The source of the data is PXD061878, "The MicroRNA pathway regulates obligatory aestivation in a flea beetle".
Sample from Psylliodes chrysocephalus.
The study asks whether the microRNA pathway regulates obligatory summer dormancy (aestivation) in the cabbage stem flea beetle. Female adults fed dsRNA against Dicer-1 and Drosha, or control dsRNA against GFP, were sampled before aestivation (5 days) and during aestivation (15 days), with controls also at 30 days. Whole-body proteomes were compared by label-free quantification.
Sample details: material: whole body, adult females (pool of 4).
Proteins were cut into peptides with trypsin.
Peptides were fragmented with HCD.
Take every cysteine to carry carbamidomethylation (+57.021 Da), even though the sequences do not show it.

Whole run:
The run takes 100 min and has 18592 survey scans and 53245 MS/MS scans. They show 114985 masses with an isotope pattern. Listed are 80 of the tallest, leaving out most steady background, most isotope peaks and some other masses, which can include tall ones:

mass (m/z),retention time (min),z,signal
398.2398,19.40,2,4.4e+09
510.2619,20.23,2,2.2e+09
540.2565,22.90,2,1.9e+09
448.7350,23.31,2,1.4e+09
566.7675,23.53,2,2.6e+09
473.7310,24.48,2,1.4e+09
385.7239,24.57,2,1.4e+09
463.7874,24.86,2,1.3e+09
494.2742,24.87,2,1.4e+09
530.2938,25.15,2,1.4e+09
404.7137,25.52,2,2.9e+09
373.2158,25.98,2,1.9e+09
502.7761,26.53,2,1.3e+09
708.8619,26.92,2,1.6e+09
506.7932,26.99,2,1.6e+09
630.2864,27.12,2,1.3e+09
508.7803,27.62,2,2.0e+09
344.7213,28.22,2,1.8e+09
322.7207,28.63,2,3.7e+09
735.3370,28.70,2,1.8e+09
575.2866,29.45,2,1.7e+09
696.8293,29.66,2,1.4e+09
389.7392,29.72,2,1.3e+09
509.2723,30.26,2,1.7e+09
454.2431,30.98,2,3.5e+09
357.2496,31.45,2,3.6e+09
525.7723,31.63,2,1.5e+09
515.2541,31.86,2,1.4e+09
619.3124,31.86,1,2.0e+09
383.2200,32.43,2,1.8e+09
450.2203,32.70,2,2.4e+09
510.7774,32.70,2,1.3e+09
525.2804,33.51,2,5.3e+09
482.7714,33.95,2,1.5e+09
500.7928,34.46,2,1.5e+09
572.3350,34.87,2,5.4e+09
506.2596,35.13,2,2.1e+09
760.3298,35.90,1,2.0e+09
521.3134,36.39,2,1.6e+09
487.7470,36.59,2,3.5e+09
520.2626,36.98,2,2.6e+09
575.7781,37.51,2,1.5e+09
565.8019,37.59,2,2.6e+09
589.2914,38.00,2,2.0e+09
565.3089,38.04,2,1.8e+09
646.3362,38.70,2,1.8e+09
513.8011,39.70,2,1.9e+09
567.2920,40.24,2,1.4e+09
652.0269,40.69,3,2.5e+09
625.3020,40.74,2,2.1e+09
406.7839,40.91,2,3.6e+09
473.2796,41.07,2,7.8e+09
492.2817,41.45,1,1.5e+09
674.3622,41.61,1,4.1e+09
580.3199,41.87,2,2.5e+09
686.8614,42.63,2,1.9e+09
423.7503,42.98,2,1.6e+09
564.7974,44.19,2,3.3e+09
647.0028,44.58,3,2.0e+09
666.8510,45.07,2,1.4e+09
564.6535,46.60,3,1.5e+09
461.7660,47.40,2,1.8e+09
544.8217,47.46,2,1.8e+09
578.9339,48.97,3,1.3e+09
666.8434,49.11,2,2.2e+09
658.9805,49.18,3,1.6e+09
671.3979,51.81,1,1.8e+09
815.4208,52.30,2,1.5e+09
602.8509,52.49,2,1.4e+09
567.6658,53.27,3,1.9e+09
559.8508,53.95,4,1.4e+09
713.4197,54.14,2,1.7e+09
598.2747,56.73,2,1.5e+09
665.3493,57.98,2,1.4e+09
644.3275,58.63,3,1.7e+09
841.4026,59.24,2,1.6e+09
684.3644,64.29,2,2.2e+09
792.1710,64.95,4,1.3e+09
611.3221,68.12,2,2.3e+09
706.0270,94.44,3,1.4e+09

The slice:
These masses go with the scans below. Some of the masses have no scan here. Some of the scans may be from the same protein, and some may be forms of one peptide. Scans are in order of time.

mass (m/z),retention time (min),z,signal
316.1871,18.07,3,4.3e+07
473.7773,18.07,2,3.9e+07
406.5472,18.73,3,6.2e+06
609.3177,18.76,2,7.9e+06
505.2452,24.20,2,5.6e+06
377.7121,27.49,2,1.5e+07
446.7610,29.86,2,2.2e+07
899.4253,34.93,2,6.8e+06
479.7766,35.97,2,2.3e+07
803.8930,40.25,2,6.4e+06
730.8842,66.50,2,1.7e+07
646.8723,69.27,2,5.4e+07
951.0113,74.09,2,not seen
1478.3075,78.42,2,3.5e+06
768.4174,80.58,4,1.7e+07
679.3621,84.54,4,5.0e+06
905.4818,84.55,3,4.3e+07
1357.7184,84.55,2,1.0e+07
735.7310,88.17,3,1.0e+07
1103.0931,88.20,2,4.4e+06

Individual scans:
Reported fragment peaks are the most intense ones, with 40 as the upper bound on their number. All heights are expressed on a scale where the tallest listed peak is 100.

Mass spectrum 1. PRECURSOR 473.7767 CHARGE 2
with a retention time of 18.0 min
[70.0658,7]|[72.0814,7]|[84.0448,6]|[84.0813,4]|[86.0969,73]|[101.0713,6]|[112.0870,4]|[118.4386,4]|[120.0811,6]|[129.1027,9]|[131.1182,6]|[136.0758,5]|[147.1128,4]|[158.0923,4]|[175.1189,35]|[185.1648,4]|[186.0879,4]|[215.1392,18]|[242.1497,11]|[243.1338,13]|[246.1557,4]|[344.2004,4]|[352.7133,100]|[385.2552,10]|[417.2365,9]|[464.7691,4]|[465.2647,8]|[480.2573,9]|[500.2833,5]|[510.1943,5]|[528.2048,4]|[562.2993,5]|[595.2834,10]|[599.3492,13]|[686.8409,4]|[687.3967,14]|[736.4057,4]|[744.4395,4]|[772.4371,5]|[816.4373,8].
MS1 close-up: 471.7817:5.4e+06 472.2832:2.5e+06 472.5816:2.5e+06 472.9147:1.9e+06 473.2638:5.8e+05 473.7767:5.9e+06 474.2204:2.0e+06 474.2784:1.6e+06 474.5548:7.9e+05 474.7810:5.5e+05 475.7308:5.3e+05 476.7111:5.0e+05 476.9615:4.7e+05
Ion assignments: imm P 70.0658 | imm E-H2O 84.0448 | imm L/I 86.0969 | imm R-NH3 112.0870 | imm Y 136.0758 | y1-NH3+ 158.0923 | y1+ 175.1189 | a2+ 215.1392 | b2+ 243.1338 | y5-NH3++ 344.2004 | y5++ 352.7133 | y3+ 385.2552 | y6++ 417.2365 | precursor-H2O++ 464.7691 | precursor-NH3++ 465.2647 | b4+ 562.2993 | y5-NH3+ 687.3967 | a6+ 744.4395 | b6+ 772.4371 | y6-NH3+ 816.4373
Peptide: IEYRPIR (highly likely)

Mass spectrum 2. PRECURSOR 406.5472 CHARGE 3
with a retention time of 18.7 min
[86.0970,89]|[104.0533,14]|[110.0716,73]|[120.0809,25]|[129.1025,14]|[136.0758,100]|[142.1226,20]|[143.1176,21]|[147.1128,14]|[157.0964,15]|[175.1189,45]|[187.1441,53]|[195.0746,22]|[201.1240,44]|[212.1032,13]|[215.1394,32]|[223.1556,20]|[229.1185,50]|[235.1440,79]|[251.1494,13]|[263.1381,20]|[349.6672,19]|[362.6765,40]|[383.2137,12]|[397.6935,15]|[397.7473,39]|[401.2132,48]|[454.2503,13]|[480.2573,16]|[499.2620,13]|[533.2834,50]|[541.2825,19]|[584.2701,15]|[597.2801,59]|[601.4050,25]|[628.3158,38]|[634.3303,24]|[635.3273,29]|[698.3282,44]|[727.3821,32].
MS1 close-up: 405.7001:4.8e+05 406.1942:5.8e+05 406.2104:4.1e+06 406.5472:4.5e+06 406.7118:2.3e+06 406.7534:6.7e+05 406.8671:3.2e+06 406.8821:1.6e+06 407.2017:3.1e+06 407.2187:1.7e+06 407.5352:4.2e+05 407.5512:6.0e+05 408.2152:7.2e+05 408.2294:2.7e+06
Ion assignments: imm H 110.0716 | imm Y 136.0758 | y1+ 175.1189 | a2+ 235.1440 | b2+ 263.1381 | y3+ 383.2137 | y4+ 454.2503 | y5+ 541.2825 | y6+ 628.3158 | y7+ 727.3821
Peptide: YVVEVSSAAHR (almost certain)

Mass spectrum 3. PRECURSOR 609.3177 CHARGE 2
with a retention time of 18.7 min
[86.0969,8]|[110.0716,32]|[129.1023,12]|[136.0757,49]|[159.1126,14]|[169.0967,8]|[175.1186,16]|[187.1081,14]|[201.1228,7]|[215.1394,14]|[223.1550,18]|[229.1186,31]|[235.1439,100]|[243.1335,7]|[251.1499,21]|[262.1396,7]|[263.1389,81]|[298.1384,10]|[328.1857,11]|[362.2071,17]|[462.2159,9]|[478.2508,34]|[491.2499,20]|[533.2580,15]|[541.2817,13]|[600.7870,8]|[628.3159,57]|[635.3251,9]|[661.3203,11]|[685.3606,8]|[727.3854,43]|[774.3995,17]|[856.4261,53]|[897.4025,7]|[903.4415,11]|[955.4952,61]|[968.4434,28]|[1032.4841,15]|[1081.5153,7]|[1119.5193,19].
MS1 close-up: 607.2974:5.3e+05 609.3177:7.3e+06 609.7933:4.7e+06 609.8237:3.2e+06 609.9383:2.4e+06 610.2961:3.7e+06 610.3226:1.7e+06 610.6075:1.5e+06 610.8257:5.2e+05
The same neutral mass as scan 2, in a different charge state and at about the same time. Shared peaks include scan 2's b2+, y1+, y5+, y6+ and y7+.
Ion assignments: imm H 110.0716 | imm Y 136.0757 | y1+ 175.1186 | internal-VE-CO 201.1228 | internal-VE 229.1186 | a2+ 235.1439 | y5-H2O++ 262.1396 | b2+ 263.1389 | internal-VVE 328.1857 | b3+ 362.2071 | y9++ 478.2508 | b4+ 491.2499 | y5+ 541.2817 | y6+ 628.3159 | y7+ 727.3854 | y8+ 856.4261 | y9+ 955.4952
Peptide: YVVEVSSAAHR (almost certain)
Another precursor seems to contribute: VSEELQAAEDK/2 at m/z 609.80, with b2+ 187.1081 | y4+ 462.2159 | y5+ 533.2580 | y7+ 774.3995 | y8+ 903.4415 | y9+ 1032.4841 | y10+ 1119.5193

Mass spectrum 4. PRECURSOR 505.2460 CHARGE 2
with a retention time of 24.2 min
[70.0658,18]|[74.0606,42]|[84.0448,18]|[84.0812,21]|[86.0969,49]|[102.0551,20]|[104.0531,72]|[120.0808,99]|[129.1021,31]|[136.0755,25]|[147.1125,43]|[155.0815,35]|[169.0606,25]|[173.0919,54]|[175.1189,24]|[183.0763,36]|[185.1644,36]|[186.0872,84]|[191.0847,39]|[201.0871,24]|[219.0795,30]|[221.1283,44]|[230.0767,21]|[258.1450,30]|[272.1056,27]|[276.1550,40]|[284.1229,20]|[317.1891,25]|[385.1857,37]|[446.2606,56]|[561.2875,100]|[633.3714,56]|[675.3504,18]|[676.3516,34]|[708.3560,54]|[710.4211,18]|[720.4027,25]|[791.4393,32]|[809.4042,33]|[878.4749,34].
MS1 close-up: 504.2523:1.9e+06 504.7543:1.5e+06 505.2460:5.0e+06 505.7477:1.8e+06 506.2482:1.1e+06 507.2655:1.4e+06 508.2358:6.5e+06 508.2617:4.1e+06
Ion assignments: imm T 74.0606 | imm E-H2O 84.0448 | imm K-NH3 84.0812 | imm L/I 86.0969 | a1+ 102.0551 | imm F 120.0808 | y1-H2O+ 129.1021 | y1+ 147.1125 | a2+ 173.0919 | b2-H2O+ 183.0763 | b2+ 201.0871 | y2-H2O+ 258.1450 | y2+ 276.1550 | b3-H2O+ 284.1229 | y4+ 446.2606 | y5+ 561.2875 | y6+ 708.3560 | y7+ 809.4042
Peptide: EATFDGIEK (almost certain)

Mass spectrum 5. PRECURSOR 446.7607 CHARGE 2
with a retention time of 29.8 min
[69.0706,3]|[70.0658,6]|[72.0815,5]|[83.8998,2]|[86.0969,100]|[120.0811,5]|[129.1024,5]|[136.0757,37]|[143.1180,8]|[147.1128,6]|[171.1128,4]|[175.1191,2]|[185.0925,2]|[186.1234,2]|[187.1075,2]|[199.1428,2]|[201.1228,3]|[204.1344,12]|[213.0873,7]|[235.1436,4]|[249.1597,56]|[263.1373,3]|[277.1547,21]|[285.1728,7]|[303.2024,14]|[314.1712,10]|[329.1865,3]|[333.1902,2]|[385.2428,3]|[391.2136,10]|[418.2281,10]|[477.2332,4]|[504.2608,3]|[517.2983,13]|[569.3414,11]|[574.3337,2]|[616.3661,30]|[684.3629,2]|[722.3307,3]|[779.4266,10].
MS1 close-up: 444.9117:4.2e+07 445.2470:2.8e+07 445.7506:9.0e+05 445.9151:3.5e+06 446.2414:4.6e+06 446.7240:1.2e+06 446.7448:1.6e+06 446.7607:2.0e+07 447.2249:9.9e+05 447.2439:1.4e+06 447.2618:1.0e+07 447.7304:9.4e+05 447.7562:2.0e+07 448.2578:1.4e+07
Ion assignments: imm V 72.0815 | imm L/I 86.0969 | y1-H2O+ 129.1024 | imm Y 136.0757 | y1+ 147.1128 | y2-H2O+ 186.1234 | y2-NH3+ 187.1075 | internal-VV 199.1428 | y2+ 204.1344 | internal-YV-CO 235.1436 | a2+ 249.1597 | internal-YV 263.1373 | b2+ 277.1547 | y3+ 303.2024 | internal-VVD 314.1712 | y4+ 418.2281 | internal-YVVD 477.2332 | y5+ 517.2983 | y6+ 616.3661 | y7+ 779.4266
Peptide: IYVVDVGK (almost certain)

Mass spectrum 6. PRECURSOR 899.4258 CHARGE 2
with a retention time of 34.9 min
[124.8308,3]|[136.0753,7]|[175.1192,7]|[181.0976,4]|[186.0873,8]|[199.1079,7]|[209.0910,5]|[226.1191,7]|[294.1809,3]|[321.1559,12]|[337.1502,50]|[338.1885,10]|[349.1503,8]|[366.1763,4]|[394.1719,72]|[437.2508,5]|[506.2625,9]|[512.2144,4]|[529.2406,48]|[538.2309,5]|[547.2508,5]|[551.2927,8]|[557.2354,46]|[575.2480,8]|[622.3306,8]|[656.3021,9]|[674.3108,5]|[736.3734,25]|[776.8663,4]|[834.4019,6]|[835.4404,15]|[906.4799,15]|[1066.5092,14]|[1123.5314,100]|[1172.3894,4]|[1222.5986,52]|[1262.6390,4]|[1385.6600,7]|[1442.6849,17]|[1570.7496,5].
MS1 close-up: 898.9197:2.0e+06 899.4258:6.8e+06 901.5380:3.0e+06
Ion assignments: imm Y 136.0753 | y1+ 175.1192 | internal-QG 186.0873 | a2+ 199.1079 | b2-H2O+ 209.0910 | internal-PQ 226.1191 | y2-NH3+ 321.1559 | b3-H2O+ 337.1502 | internal-QGY 349.1503 | b4-H2O+ 394.1719 | y3+ 437.2508 | a5+ 547.2508 | y4+ 551.2927 | b5-H2O+ 557.2354 | b5+ 575.2480 | y5+ 622.3306 | b6-H2O+ 656.3021 | b6+ 674.3108 | y6+ 736.3734 | y15++ 834.4019 | y7+ 835.4404 | y8+ 906.4799 | y9+ 1066.5092 | y10+ 1123.5314 | y11+ 1222.5986 | y12+ 1385.6600 | y13+ 1442.6849 | y14+ 1570.7496
Peptide: EPQGYVGCAVNANVYR at M+1 (almost certain)

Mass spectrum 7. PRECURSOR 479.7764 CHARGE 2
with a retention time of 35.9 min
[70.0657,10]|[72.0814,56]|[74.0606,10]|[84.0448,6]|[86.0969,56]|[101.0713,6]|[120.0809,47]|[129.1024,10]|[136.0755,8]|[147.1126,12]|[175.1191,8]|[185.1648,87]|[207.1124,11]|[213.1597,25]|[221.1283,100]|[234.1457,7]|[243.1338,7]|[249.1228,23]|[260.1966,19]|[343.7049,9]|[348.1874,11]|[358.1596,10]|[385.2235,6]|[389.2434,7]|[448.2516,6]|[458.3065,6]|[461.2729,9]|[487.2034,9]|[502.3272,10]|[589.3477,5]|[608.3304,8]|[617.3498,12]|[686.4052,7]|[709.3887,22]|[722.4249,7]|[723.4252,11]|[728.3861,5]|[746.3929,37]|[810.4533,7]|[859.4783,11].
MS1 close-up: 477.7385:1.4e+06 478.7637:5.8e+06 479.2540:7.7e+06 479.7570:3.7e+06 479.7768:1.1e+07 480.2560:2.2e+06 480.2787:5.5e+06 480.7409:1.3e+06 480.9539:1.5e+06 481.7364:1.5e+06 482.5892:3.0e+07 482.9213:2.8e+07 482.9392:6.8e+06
Ion assignments: imm V 72.0814 | imm E-H2O 84.0448 | imm L/I 86.0969 | y1-H2O+ 129.1024 | y1+ 147.1126 | a2+ 185.1648 | b2+ 213.1597 | internal-LE 243.1338 | y2+ 260.1966 | internal-LED 358.1596 | y3+ 389.2434 | internal-EDIE 487.2034 | y4+ 502.3272 | y5+ 617.3498 | y6-H2O+ 728.3861 | y6+ 746.3929 | y7+ 859.4783
Peptide: VLEDIELK (almost certain)

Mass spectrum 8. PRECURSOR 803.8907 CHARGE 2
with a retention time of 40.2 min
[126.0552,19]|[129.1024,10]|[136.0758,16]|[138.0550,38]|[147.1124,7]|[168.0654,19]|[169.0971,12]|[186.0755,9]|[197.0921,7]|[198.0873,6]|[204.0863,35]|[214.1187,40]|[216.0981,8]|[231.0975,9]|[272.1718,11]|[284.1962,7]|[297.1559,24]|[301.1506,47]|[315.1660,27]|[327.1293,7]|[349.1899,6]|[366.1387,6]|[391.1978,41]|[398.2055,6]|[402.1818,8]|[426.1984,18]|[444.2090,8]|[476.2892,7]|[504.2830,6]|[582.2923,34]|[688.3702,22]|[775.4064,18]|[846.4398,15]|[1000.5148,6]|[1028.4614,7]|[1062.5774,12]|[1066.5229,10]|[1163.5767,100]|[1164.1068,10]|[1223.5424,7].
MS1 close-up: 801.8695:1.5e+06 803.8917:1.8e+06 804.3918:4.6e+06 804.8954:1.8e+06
Ion assignments: y1-H2O+ 129.1024 | imm Y 136.0758 | y1+ 147.1124 | b2-NH3+ 197.0921 | internal-NT-H2O 198.0873 | b2+ 214.1187 | internal-NT 216.0981 | internal-TE 231.0975 | b3-H2O+ 297.1559 | b3+ 315.1660 | y3+ 349.1899 | b4-H2O+ 426.1984 | b4+ 444.2090 | y11++ 582.2923 | y6+ 688.3702 | y7+ 775.4064 | y8+ 846.4398 | y10+ 1066.5229 | y11+ 1163.5767
Peptide: VNTEPGYASPLEAMK (almost certain)

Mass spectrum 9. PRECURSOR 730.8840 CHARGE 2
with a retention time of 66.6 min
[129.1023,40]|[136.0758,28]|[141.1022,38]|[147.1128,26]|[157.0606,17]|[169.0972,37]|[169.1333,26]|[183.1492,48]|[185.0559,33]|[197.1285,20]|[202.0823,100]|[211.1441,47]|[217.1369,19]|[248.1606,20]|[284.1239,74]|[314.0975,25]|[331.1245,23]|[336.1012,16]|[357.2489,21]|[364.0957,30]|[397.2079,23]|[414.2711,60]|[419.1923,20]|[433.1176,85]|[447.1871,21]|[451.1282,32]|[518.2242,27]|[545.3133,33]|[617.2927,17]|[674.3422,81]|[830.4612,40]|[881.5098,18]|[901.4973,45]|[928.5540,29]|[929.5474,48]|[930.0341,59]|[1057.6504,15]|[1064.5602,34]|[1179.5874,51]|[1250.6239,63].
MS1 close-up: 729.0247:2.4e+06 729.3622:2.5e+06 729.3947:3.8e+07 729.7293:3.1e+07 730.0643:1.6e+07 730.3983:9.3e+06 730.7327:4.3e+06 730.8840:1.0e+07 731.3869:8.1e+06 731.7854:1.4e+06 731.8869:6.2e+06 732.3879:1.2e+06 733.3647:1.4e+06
Ion assignments: y1-H2O+ 129.1023 | imm Y 136.0758 | internal-PA-CO 141.1022 | y1+ 147.1128 | internal-PA 169.0972 | a2+ 183.1492 | b2+ 211.1441 | internal-PAD 284.1239 | y3+ 357.2489 | b4+ 397.2079 | y4+ 414.2711 | internal-PADY 447.1871 | internal-PADYA 518.2242 | y5+ 545.3133 | internal-PADYAV 617.2927 | y12++ 674.3422 | y7+ 830.4612 | y8+ 901.4973 | y9+ 1064.5602 | y10+ 1179.5874 | y11+ 1250.6239
Peptide: LPADYAVWMGPLK (almost certain)

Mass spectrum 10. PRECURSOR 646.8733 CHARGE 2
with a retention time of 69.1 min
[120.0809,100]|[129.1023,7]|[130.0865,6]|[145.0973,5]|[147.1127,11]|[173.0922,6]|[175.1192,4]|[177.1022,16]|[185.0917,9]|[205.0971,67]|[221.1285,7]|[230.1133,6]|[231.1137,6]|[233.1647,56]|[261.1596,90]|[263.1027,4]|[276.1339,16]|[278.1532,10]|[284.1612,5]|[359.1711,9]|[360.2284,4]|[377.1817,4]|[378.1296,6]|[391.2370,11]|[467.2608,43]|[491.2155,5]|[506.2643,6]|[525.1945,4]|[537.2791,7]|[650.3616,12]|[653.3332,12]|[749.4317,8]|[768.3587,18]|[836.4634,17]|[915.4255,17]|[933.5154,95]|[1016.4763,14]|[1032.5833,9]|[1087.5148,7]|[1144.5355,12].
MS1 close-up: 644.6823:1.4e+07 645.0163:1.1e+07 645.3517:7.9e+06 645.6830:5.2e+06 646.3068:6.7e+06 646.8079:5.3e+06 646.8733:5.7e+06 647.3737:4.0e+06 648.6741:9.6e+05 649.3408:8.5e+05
Ion assignments: imm F 120.0809 | y1+ 175.1192 | internal-PS 185.0917 | a2+ 233.1647 | b2+ 261.1596 | internal-VPS 284.1612 | b3+ 360.2284 | y8++ 467.2608 | y4+ 537.2791 | y5+ 650.3616 | y6+ 749.4317 | y7+ 836.4634 | y8+ 933.5154 | y9+ 1032.5833
Peptide: FLVPSVLNTFR (almost certain)

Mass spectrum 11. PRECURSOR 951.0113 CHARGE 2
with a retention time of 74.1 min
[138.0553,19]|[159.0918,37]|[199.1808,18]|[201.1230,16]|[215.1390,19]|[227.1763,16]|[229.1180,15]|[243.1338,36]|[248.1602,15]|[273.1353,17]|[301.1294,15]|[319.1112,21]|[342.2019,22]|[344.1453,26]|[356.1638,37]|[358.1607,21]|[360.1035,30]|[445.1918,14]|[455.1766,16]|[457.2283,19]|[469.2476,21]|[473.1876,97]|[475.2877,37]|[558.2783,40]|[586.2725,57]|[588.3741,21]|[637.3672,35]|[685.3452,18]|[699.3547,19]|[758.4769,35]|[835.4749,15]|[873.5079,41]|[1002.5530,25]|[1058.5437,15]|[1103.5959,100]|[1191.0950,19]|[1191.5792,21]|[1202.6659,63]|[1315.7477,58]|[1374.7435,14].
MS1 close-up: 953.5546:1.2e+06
Ion assignments: internal-IL-CO 199.1808 | internal-VT 201.1230 | a2+ 215.1390 | internal-IL 227.1763 | internal-DI 229.1180 | b2+ 243.1338 | y2+ 248.1602 | internal-DIL 342.2019 | internal-DDI 344.1453 | b3+ 358.1607 | internal-EDD 360.1035 | a4+ 445.1918 | b4-H2O+ 455.1766 | internal-DDIL 457.2283 | b4+ 473.1876 | y4+ 475.2877 | a5+ 558.2783 | b5+ 586.2725 | y5+ 588.3741 | b6+ 699.3547 | y7+ 758.4769 | y8+ 873.5079 | y9+ 1002.5530 | y10+ 1103.5959 | y11+ 1202.6659 | y12+ 1315.7477
Peptide: IEDDILVTEN(deam)GIINLTK (almost certain)

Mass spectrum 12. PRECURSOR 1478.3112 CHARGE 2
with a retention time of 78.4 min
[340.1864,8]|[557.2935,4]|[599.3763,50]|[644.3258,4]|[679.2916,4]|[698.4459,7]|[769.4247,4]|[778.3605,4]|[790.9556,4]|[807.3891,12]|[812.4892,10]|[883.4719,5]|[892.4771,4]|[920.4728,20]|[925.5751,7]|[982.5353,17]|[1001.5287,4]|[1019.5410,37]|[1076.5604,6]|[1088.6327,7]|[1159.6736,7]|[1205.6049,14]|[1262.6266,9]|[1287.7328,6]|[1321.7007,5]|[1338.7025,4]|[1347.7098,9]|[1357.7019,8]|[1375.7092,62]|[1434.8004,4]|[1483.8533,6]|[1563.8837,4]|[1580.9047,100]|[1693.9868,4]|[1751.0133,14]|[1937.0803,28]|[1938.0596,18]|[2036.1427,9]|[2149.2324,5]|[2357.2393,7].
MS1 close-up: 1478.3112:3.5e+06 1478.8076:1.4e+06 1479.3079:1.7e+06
Ion assignments: internal-PEI 340.1864 | b5+ 557.2935 | y5+ 599.3763 | b6+ 644.3258 | y6+ 698.4459 | y14++ 790.9556 | b7+ 807.3891 | y7+ 812.4892 | a8+ 892.4771 | b8+ 920.4728 | y8+ 925.5751 | b9-H2O+ 1001.5287 | b9+ 1019.5410 | b10+ 1076.5604 | y9+ 1088.6327 | y10+ 1159.6736 | b11+ 1205.6049 | b12+ 1262.6266 | y11+ 1287.7328 | a13+ 1347.7098 | b13+ 1375.7092 | y13+ 1483.8533 | y14-NH3+ 1563.8837 | y14+ 1580.9047 | y15+ 1693.9868 | y16+ 1751.0133 | y18+ 1937.0803 | y19+ 2036.1427 | y20+ 2149.2324 | b22+ 2357.2393
Peptide: LKADESYLVGEGLPPVQAYLNVPEIIK (almost certain)

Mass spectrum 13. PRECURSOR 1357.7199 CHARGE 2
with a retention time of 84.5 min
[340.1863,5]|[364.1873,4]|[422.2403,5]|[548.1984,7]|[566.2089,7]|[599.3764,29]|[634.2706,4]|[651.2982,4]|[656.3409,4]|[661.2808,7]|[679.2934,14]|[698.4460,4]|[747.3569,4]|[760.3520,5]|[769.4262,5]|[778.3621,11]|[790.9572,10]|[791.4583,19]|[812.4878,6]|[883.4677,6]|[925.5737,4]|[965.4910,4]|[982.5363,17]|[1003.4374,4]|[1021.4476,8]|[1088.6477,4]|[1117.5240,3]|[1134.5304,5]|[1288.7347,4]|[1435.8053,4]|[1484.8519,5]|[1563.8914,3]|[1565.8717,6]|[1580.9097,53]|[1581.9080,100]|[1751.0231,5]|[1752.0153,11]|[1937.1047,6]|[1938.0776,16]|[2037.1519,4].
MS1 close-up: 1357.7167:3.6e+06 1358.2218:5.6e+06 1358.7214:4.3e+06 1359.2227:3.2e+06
Against scan 12, this peptide measures about 241.18 Da lighter. Recurring here: scan 12's y5+, y6+, y7+, y8+, y14+, y14++ and y16+. Shifted by that mass: scan 12's b7+ to 566.2089 (b5+ here), b8+ to 679.2934 (b6+ here), b9+ to 778.3621 (b7+ here), b12+ to 1021.4476 (b10+ here), b13+ to 1134.5304 (b11+ here).
Ion assignments: internal-PEI 340.1863 | internal-SYL 364.1873 | internal-PPVQ 422.2403 | b5-H2O+ 548.1984 | b5+ 566.2089 | y5+ 599.3764 | a6+ 651.2982 | internal-PPVQAY 656.3409 | b6-H2O+ 661.2808 | b6+ 679.2934 | y6+ 698.4460 | b7-H2O+ 760.3520 | b7+ 778.3621 | y14++ 790.9572 | y14++ isotope 791.4583 | y7+ 812.4878 | y8+ 925.5737 | b10-H2O+ 1003.4374 | b10+ 1021.4476 | b11+ 1134.5304 | y14-NH3+ 1563.8914 | y14+ 1580.9097 | y14+ isotope 1581.9080 | y16+ 1751.0231
Peptide: ADESYLVGEGLPPVQAYLNVPEIIK (highly likely)

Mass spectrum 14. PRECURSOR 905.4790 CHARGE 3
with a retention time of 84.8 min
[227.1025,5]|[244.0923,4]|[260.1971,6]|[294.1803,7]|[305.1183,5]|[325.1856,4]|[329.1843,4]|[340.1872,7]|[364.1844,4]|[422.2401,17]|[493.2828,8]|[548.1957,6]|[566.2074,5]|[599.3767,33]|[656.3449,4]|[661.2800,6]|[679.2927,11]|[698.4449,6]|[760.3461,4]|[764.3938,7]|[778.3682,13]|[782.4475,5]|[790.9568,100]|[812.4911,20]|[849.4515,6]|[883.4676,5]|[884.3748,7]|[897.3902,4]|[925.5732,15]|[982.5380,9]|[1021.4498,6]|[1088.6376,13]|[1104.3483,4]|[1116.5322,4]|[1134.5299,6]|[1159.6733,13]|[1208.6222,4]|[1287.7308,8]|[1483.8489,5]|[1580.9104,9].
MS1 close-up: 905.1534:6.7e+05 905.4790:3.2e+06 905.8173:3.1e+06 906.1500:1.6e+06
The same neutral mass as scan 13, at another charge and at about the same time. Shared peaks include that scan's b10+, b11+, y5+, y6+, y7+, y8+, y14+ and y14++.
Ion assignments: internal-PE 227.1025 | internal-GEG 244.0923 | y2+ 260.1971 | internal-PPV 294.1803 | internal-PVQ 325.1856 | internal-PEI 340.1872 | internal-SYL 364.1844 | internal-PPVQ 422.2401 | b5-H2O+ 548.1957 | b5+ 566.2074 | y5+ 599.3767 | internal-PPVQAY 656.3449 | b6-H2O+ 661.2800 | b6+ 679.2927 | y6+ 698.4449 | b7-H2O+ 760.3461 | b7+ 778.3682 | y14-NH3++ 782.4475 | y14++ 790.9568 | y7+ 812.4911 | y8+ 925.5732 | b10+ 1021.4498 | y9+ 1088.6376 | b11-H2O+ 1116.5322 | b11+ 1134.5299 | y10+ 1159.6733 | y11+ 1287.7308 | y13+ 1483.8489 | y14+ 1580.9104
Peptide: ADESYLVGEGLPPVQAYLNVPEIIK (almost certain)

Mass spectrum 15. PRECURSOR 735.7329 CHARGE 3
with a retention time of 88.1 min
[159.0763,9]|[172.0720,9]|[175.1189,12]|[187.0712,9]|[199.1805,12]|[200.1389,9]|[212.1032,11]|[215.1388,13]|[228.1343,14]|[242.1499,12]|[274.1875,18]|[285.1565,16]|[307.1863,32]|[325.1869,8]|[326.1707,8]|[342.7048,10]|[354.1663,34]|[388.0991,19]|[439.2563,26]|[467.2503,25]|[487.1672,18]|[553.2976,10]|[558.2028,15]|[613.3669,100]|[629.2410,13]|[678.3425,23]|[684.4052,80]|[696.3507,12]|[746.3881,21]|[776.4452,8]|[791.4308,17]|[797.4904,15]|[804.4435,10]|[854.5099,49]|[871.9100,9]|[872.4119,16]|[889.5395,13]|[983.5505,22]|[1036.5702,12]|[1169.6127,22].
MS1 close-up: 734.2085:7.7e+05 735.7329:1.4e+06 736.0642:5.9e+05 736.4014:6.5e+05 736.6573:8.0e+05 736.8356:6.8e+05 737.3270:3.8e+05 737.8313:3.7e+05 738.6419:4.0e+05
Ion assignments: internal-GE-CO 159.0763 | y1+ 175.1189 | internal-GE 187.0712 | internal-IN-CO 200.1389 | internal-TI 215.1388 | internal-IN 228.1343 | internal-IQ 242.1499 | y2+ 274.1875 | internal-NLG 285.1565 | y5++ 307.1863 | a3+ 326.1707 | y6++ 342.7048 | b3+ 354.1663 | a4+ 439.2563 | b4+ 467.2503 | y5+ 613.3669 | b6-H2O+ 678.3425 | y6+ 684.4052 | b6+ 696.3507 | b7-H2O+ 791.4308 | y7+ 797.4904 | y8+ 854.5099 | y9+ 983.5505 | b9+ 1036.5702 | y11+ 1169.6127
Peptide: (pyro)-QELIQTINLGEEGIAPLEVR (almost certain)

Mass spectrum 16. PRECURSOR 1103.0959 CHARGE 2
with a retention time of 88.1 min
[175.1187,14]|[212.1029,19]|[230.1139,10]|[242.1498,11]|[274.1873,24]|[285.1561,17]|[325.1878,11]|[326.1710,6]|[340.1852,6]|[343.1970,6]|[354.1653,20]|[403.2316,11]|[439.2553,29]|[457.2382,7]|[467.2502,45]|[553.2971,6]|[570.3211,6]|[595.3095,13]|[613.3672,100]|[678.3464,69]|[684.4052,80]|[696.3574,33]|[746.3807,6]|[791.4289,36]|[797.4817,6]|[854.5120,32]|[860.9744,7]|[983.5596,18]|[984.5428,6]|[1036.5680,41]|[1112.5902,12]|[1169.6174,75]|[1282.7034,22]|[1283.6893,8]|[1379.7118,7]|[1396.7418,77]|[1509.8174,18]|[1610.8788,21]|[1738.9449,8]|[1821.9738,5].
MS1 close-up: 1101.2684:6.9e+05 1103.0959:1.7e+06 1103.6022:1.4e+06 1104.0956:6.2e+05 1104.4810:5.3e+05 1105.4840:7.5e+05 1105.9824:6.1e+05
Same neutral mass as scan 15, in a different charge state and at about the same time. The peaks in common include that scan's y1+, y2+, y5+, y6+, y7+, y8+, y9+ and y11+.
Ion assignments: y1+ 175.1187 | internal-QT-H2O 212.1029 | internal-QT 230.1139 | internal-IQ 242.1498 | y2+ 274.1873 | internal-NLG 285.1561 | internal-IQT-H2O 325.1878 | a3+ 326.1710 | internal-PLE 340.1852 | internal-IQT 343.1970 | b3+ 354.1653 | y3+ 403.2316 | a4+ 439.2553 | internal-QTIN 457.2382 | b4+ 467.2502 | b5+ 595.3095 | y5+ 613.3672 | b6-H2O+ 678.3464 | y6+ 684.4052 | b6+ 696.3574 | b7-H2O+ 791.4289 | y7+ 797.4817 | y8+ 854.5120 | y16-H2O++ 860.9744 | y9+ 983.5596 | b9+ 1036.5680 | y10+ 1112.5902 | y11+ 1169.6174 | y12+ 1282.7034 | y13-NH3+ 1379.7118 | y13+ 1396.7418 | y14+ 1509.8174 | y15+ 1610.8788 | y16+ 1738.9449
Peptide: (pyro)-QELIQTINLGEEGIAPLEVR (almost certain)

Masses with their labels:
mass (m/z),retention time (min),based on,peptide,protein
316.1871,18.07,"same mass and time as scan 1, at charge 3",IEYRPIR,Pyruvate carboxylase (A0A9P0CYZ9)
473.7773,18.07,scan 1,IEYRPIR,Pyruvate carboxylase (A0A9P0CYZ9)
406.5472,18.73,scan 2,YVVEVSSAAHR,Xaa-Pro dipeptidase (A0A9P0CH63)
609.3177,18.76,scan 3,YVVEVSSAAHR,Xaa-Pro dipeptidase (A0A9P0CH63)
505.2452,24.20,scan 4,EATFDGIEK,Xaa-Pro dipeptidase (A0A9P0CH63)
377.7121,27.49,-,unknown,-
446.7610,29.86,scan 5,IYVVDVGK,Methanethiol oxidase (A0A9P0CVX5)
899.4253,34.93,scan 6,EPQGYVGCAVNANVYR at M+1,Methanethiol oxidase (A0A9P0CVX5)
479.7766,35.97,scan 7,VLEDIELK,Methanethiol oxidase (A0A9P0CVX5)
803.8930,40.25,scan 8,VNTEPGYASPLEAMK,Methanethiol oxidase (A0A9P0CVX5)
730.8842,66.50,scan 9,LPADYAVWMGPLK,Xaa-Pro dipeptidase (A0A9P0CH63)
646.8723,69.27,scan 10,FLVPSVLNTFR,Xaa-Pro dipeptidase (A0A9P0CH63)
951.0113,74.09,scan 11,IEDDILVTEN(deam)GIINLTK,Xaa-Pro dipeptidase (A0A9P0CH63)
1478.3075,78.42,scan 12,LKADESYLVGEGLPPVQAYLNVPEIIK,Pyruvate carboxylase (A0A9P0CYZ9)
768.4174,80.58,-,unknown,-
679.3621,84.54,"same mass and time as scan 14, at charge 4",ADESYLVGEGLPPVQAYLNVPEIIK,Pyruvate carboxylase (A0A9P0CYZ9)
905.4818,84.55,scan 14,ADESYLVGEGLPPVQAYLNVPEIIK,Pyruvate carboxylase (A0A9P0CYZ9)
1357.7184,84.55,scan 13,ADESYLVGEGLPPVQAYLNVPEIIK,Pyruvate carboxylase (A0A9P0CYZ9)
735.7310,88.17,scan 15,(pyro)-QELIQTINLGEEGIAPLEVR,Methanethiol oxidase (A0A9P0CVX5)
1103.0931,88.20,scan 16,(pyro)-QELIQTINLGEEGIAPLEVR,Methanethiol oxidase (A0A9P0CVX5)

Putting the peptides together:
- Scans 1, 12, 13 and 14: 3 peptides of Pyruvate carboxylase (PSYICH_LOCUS11609, A0A9P0CYZ9). These scans cover residues 26-32 and 72-98 of its 1184 residues.
- Scans 2, 3, 4, 9, 10 and 11: 5 peptides of Xaa-Pro dipeptidase (PSYICH_LOCUS4536, A0A9P0CH63). These scans cover residues 100-112, 160-168, 197-207, 435-445 and 452-468 of its 490 residues.
- Scans 5, 6, 7, 8, 15 and 16: 5 peptides of Methanethiol oxidase (PSYICH_LOCUS7203, A0A9P0CVX5). These scans cover residues 2-16, 105-112, 237-256, 263-278 and 365-372 of its 477 residues.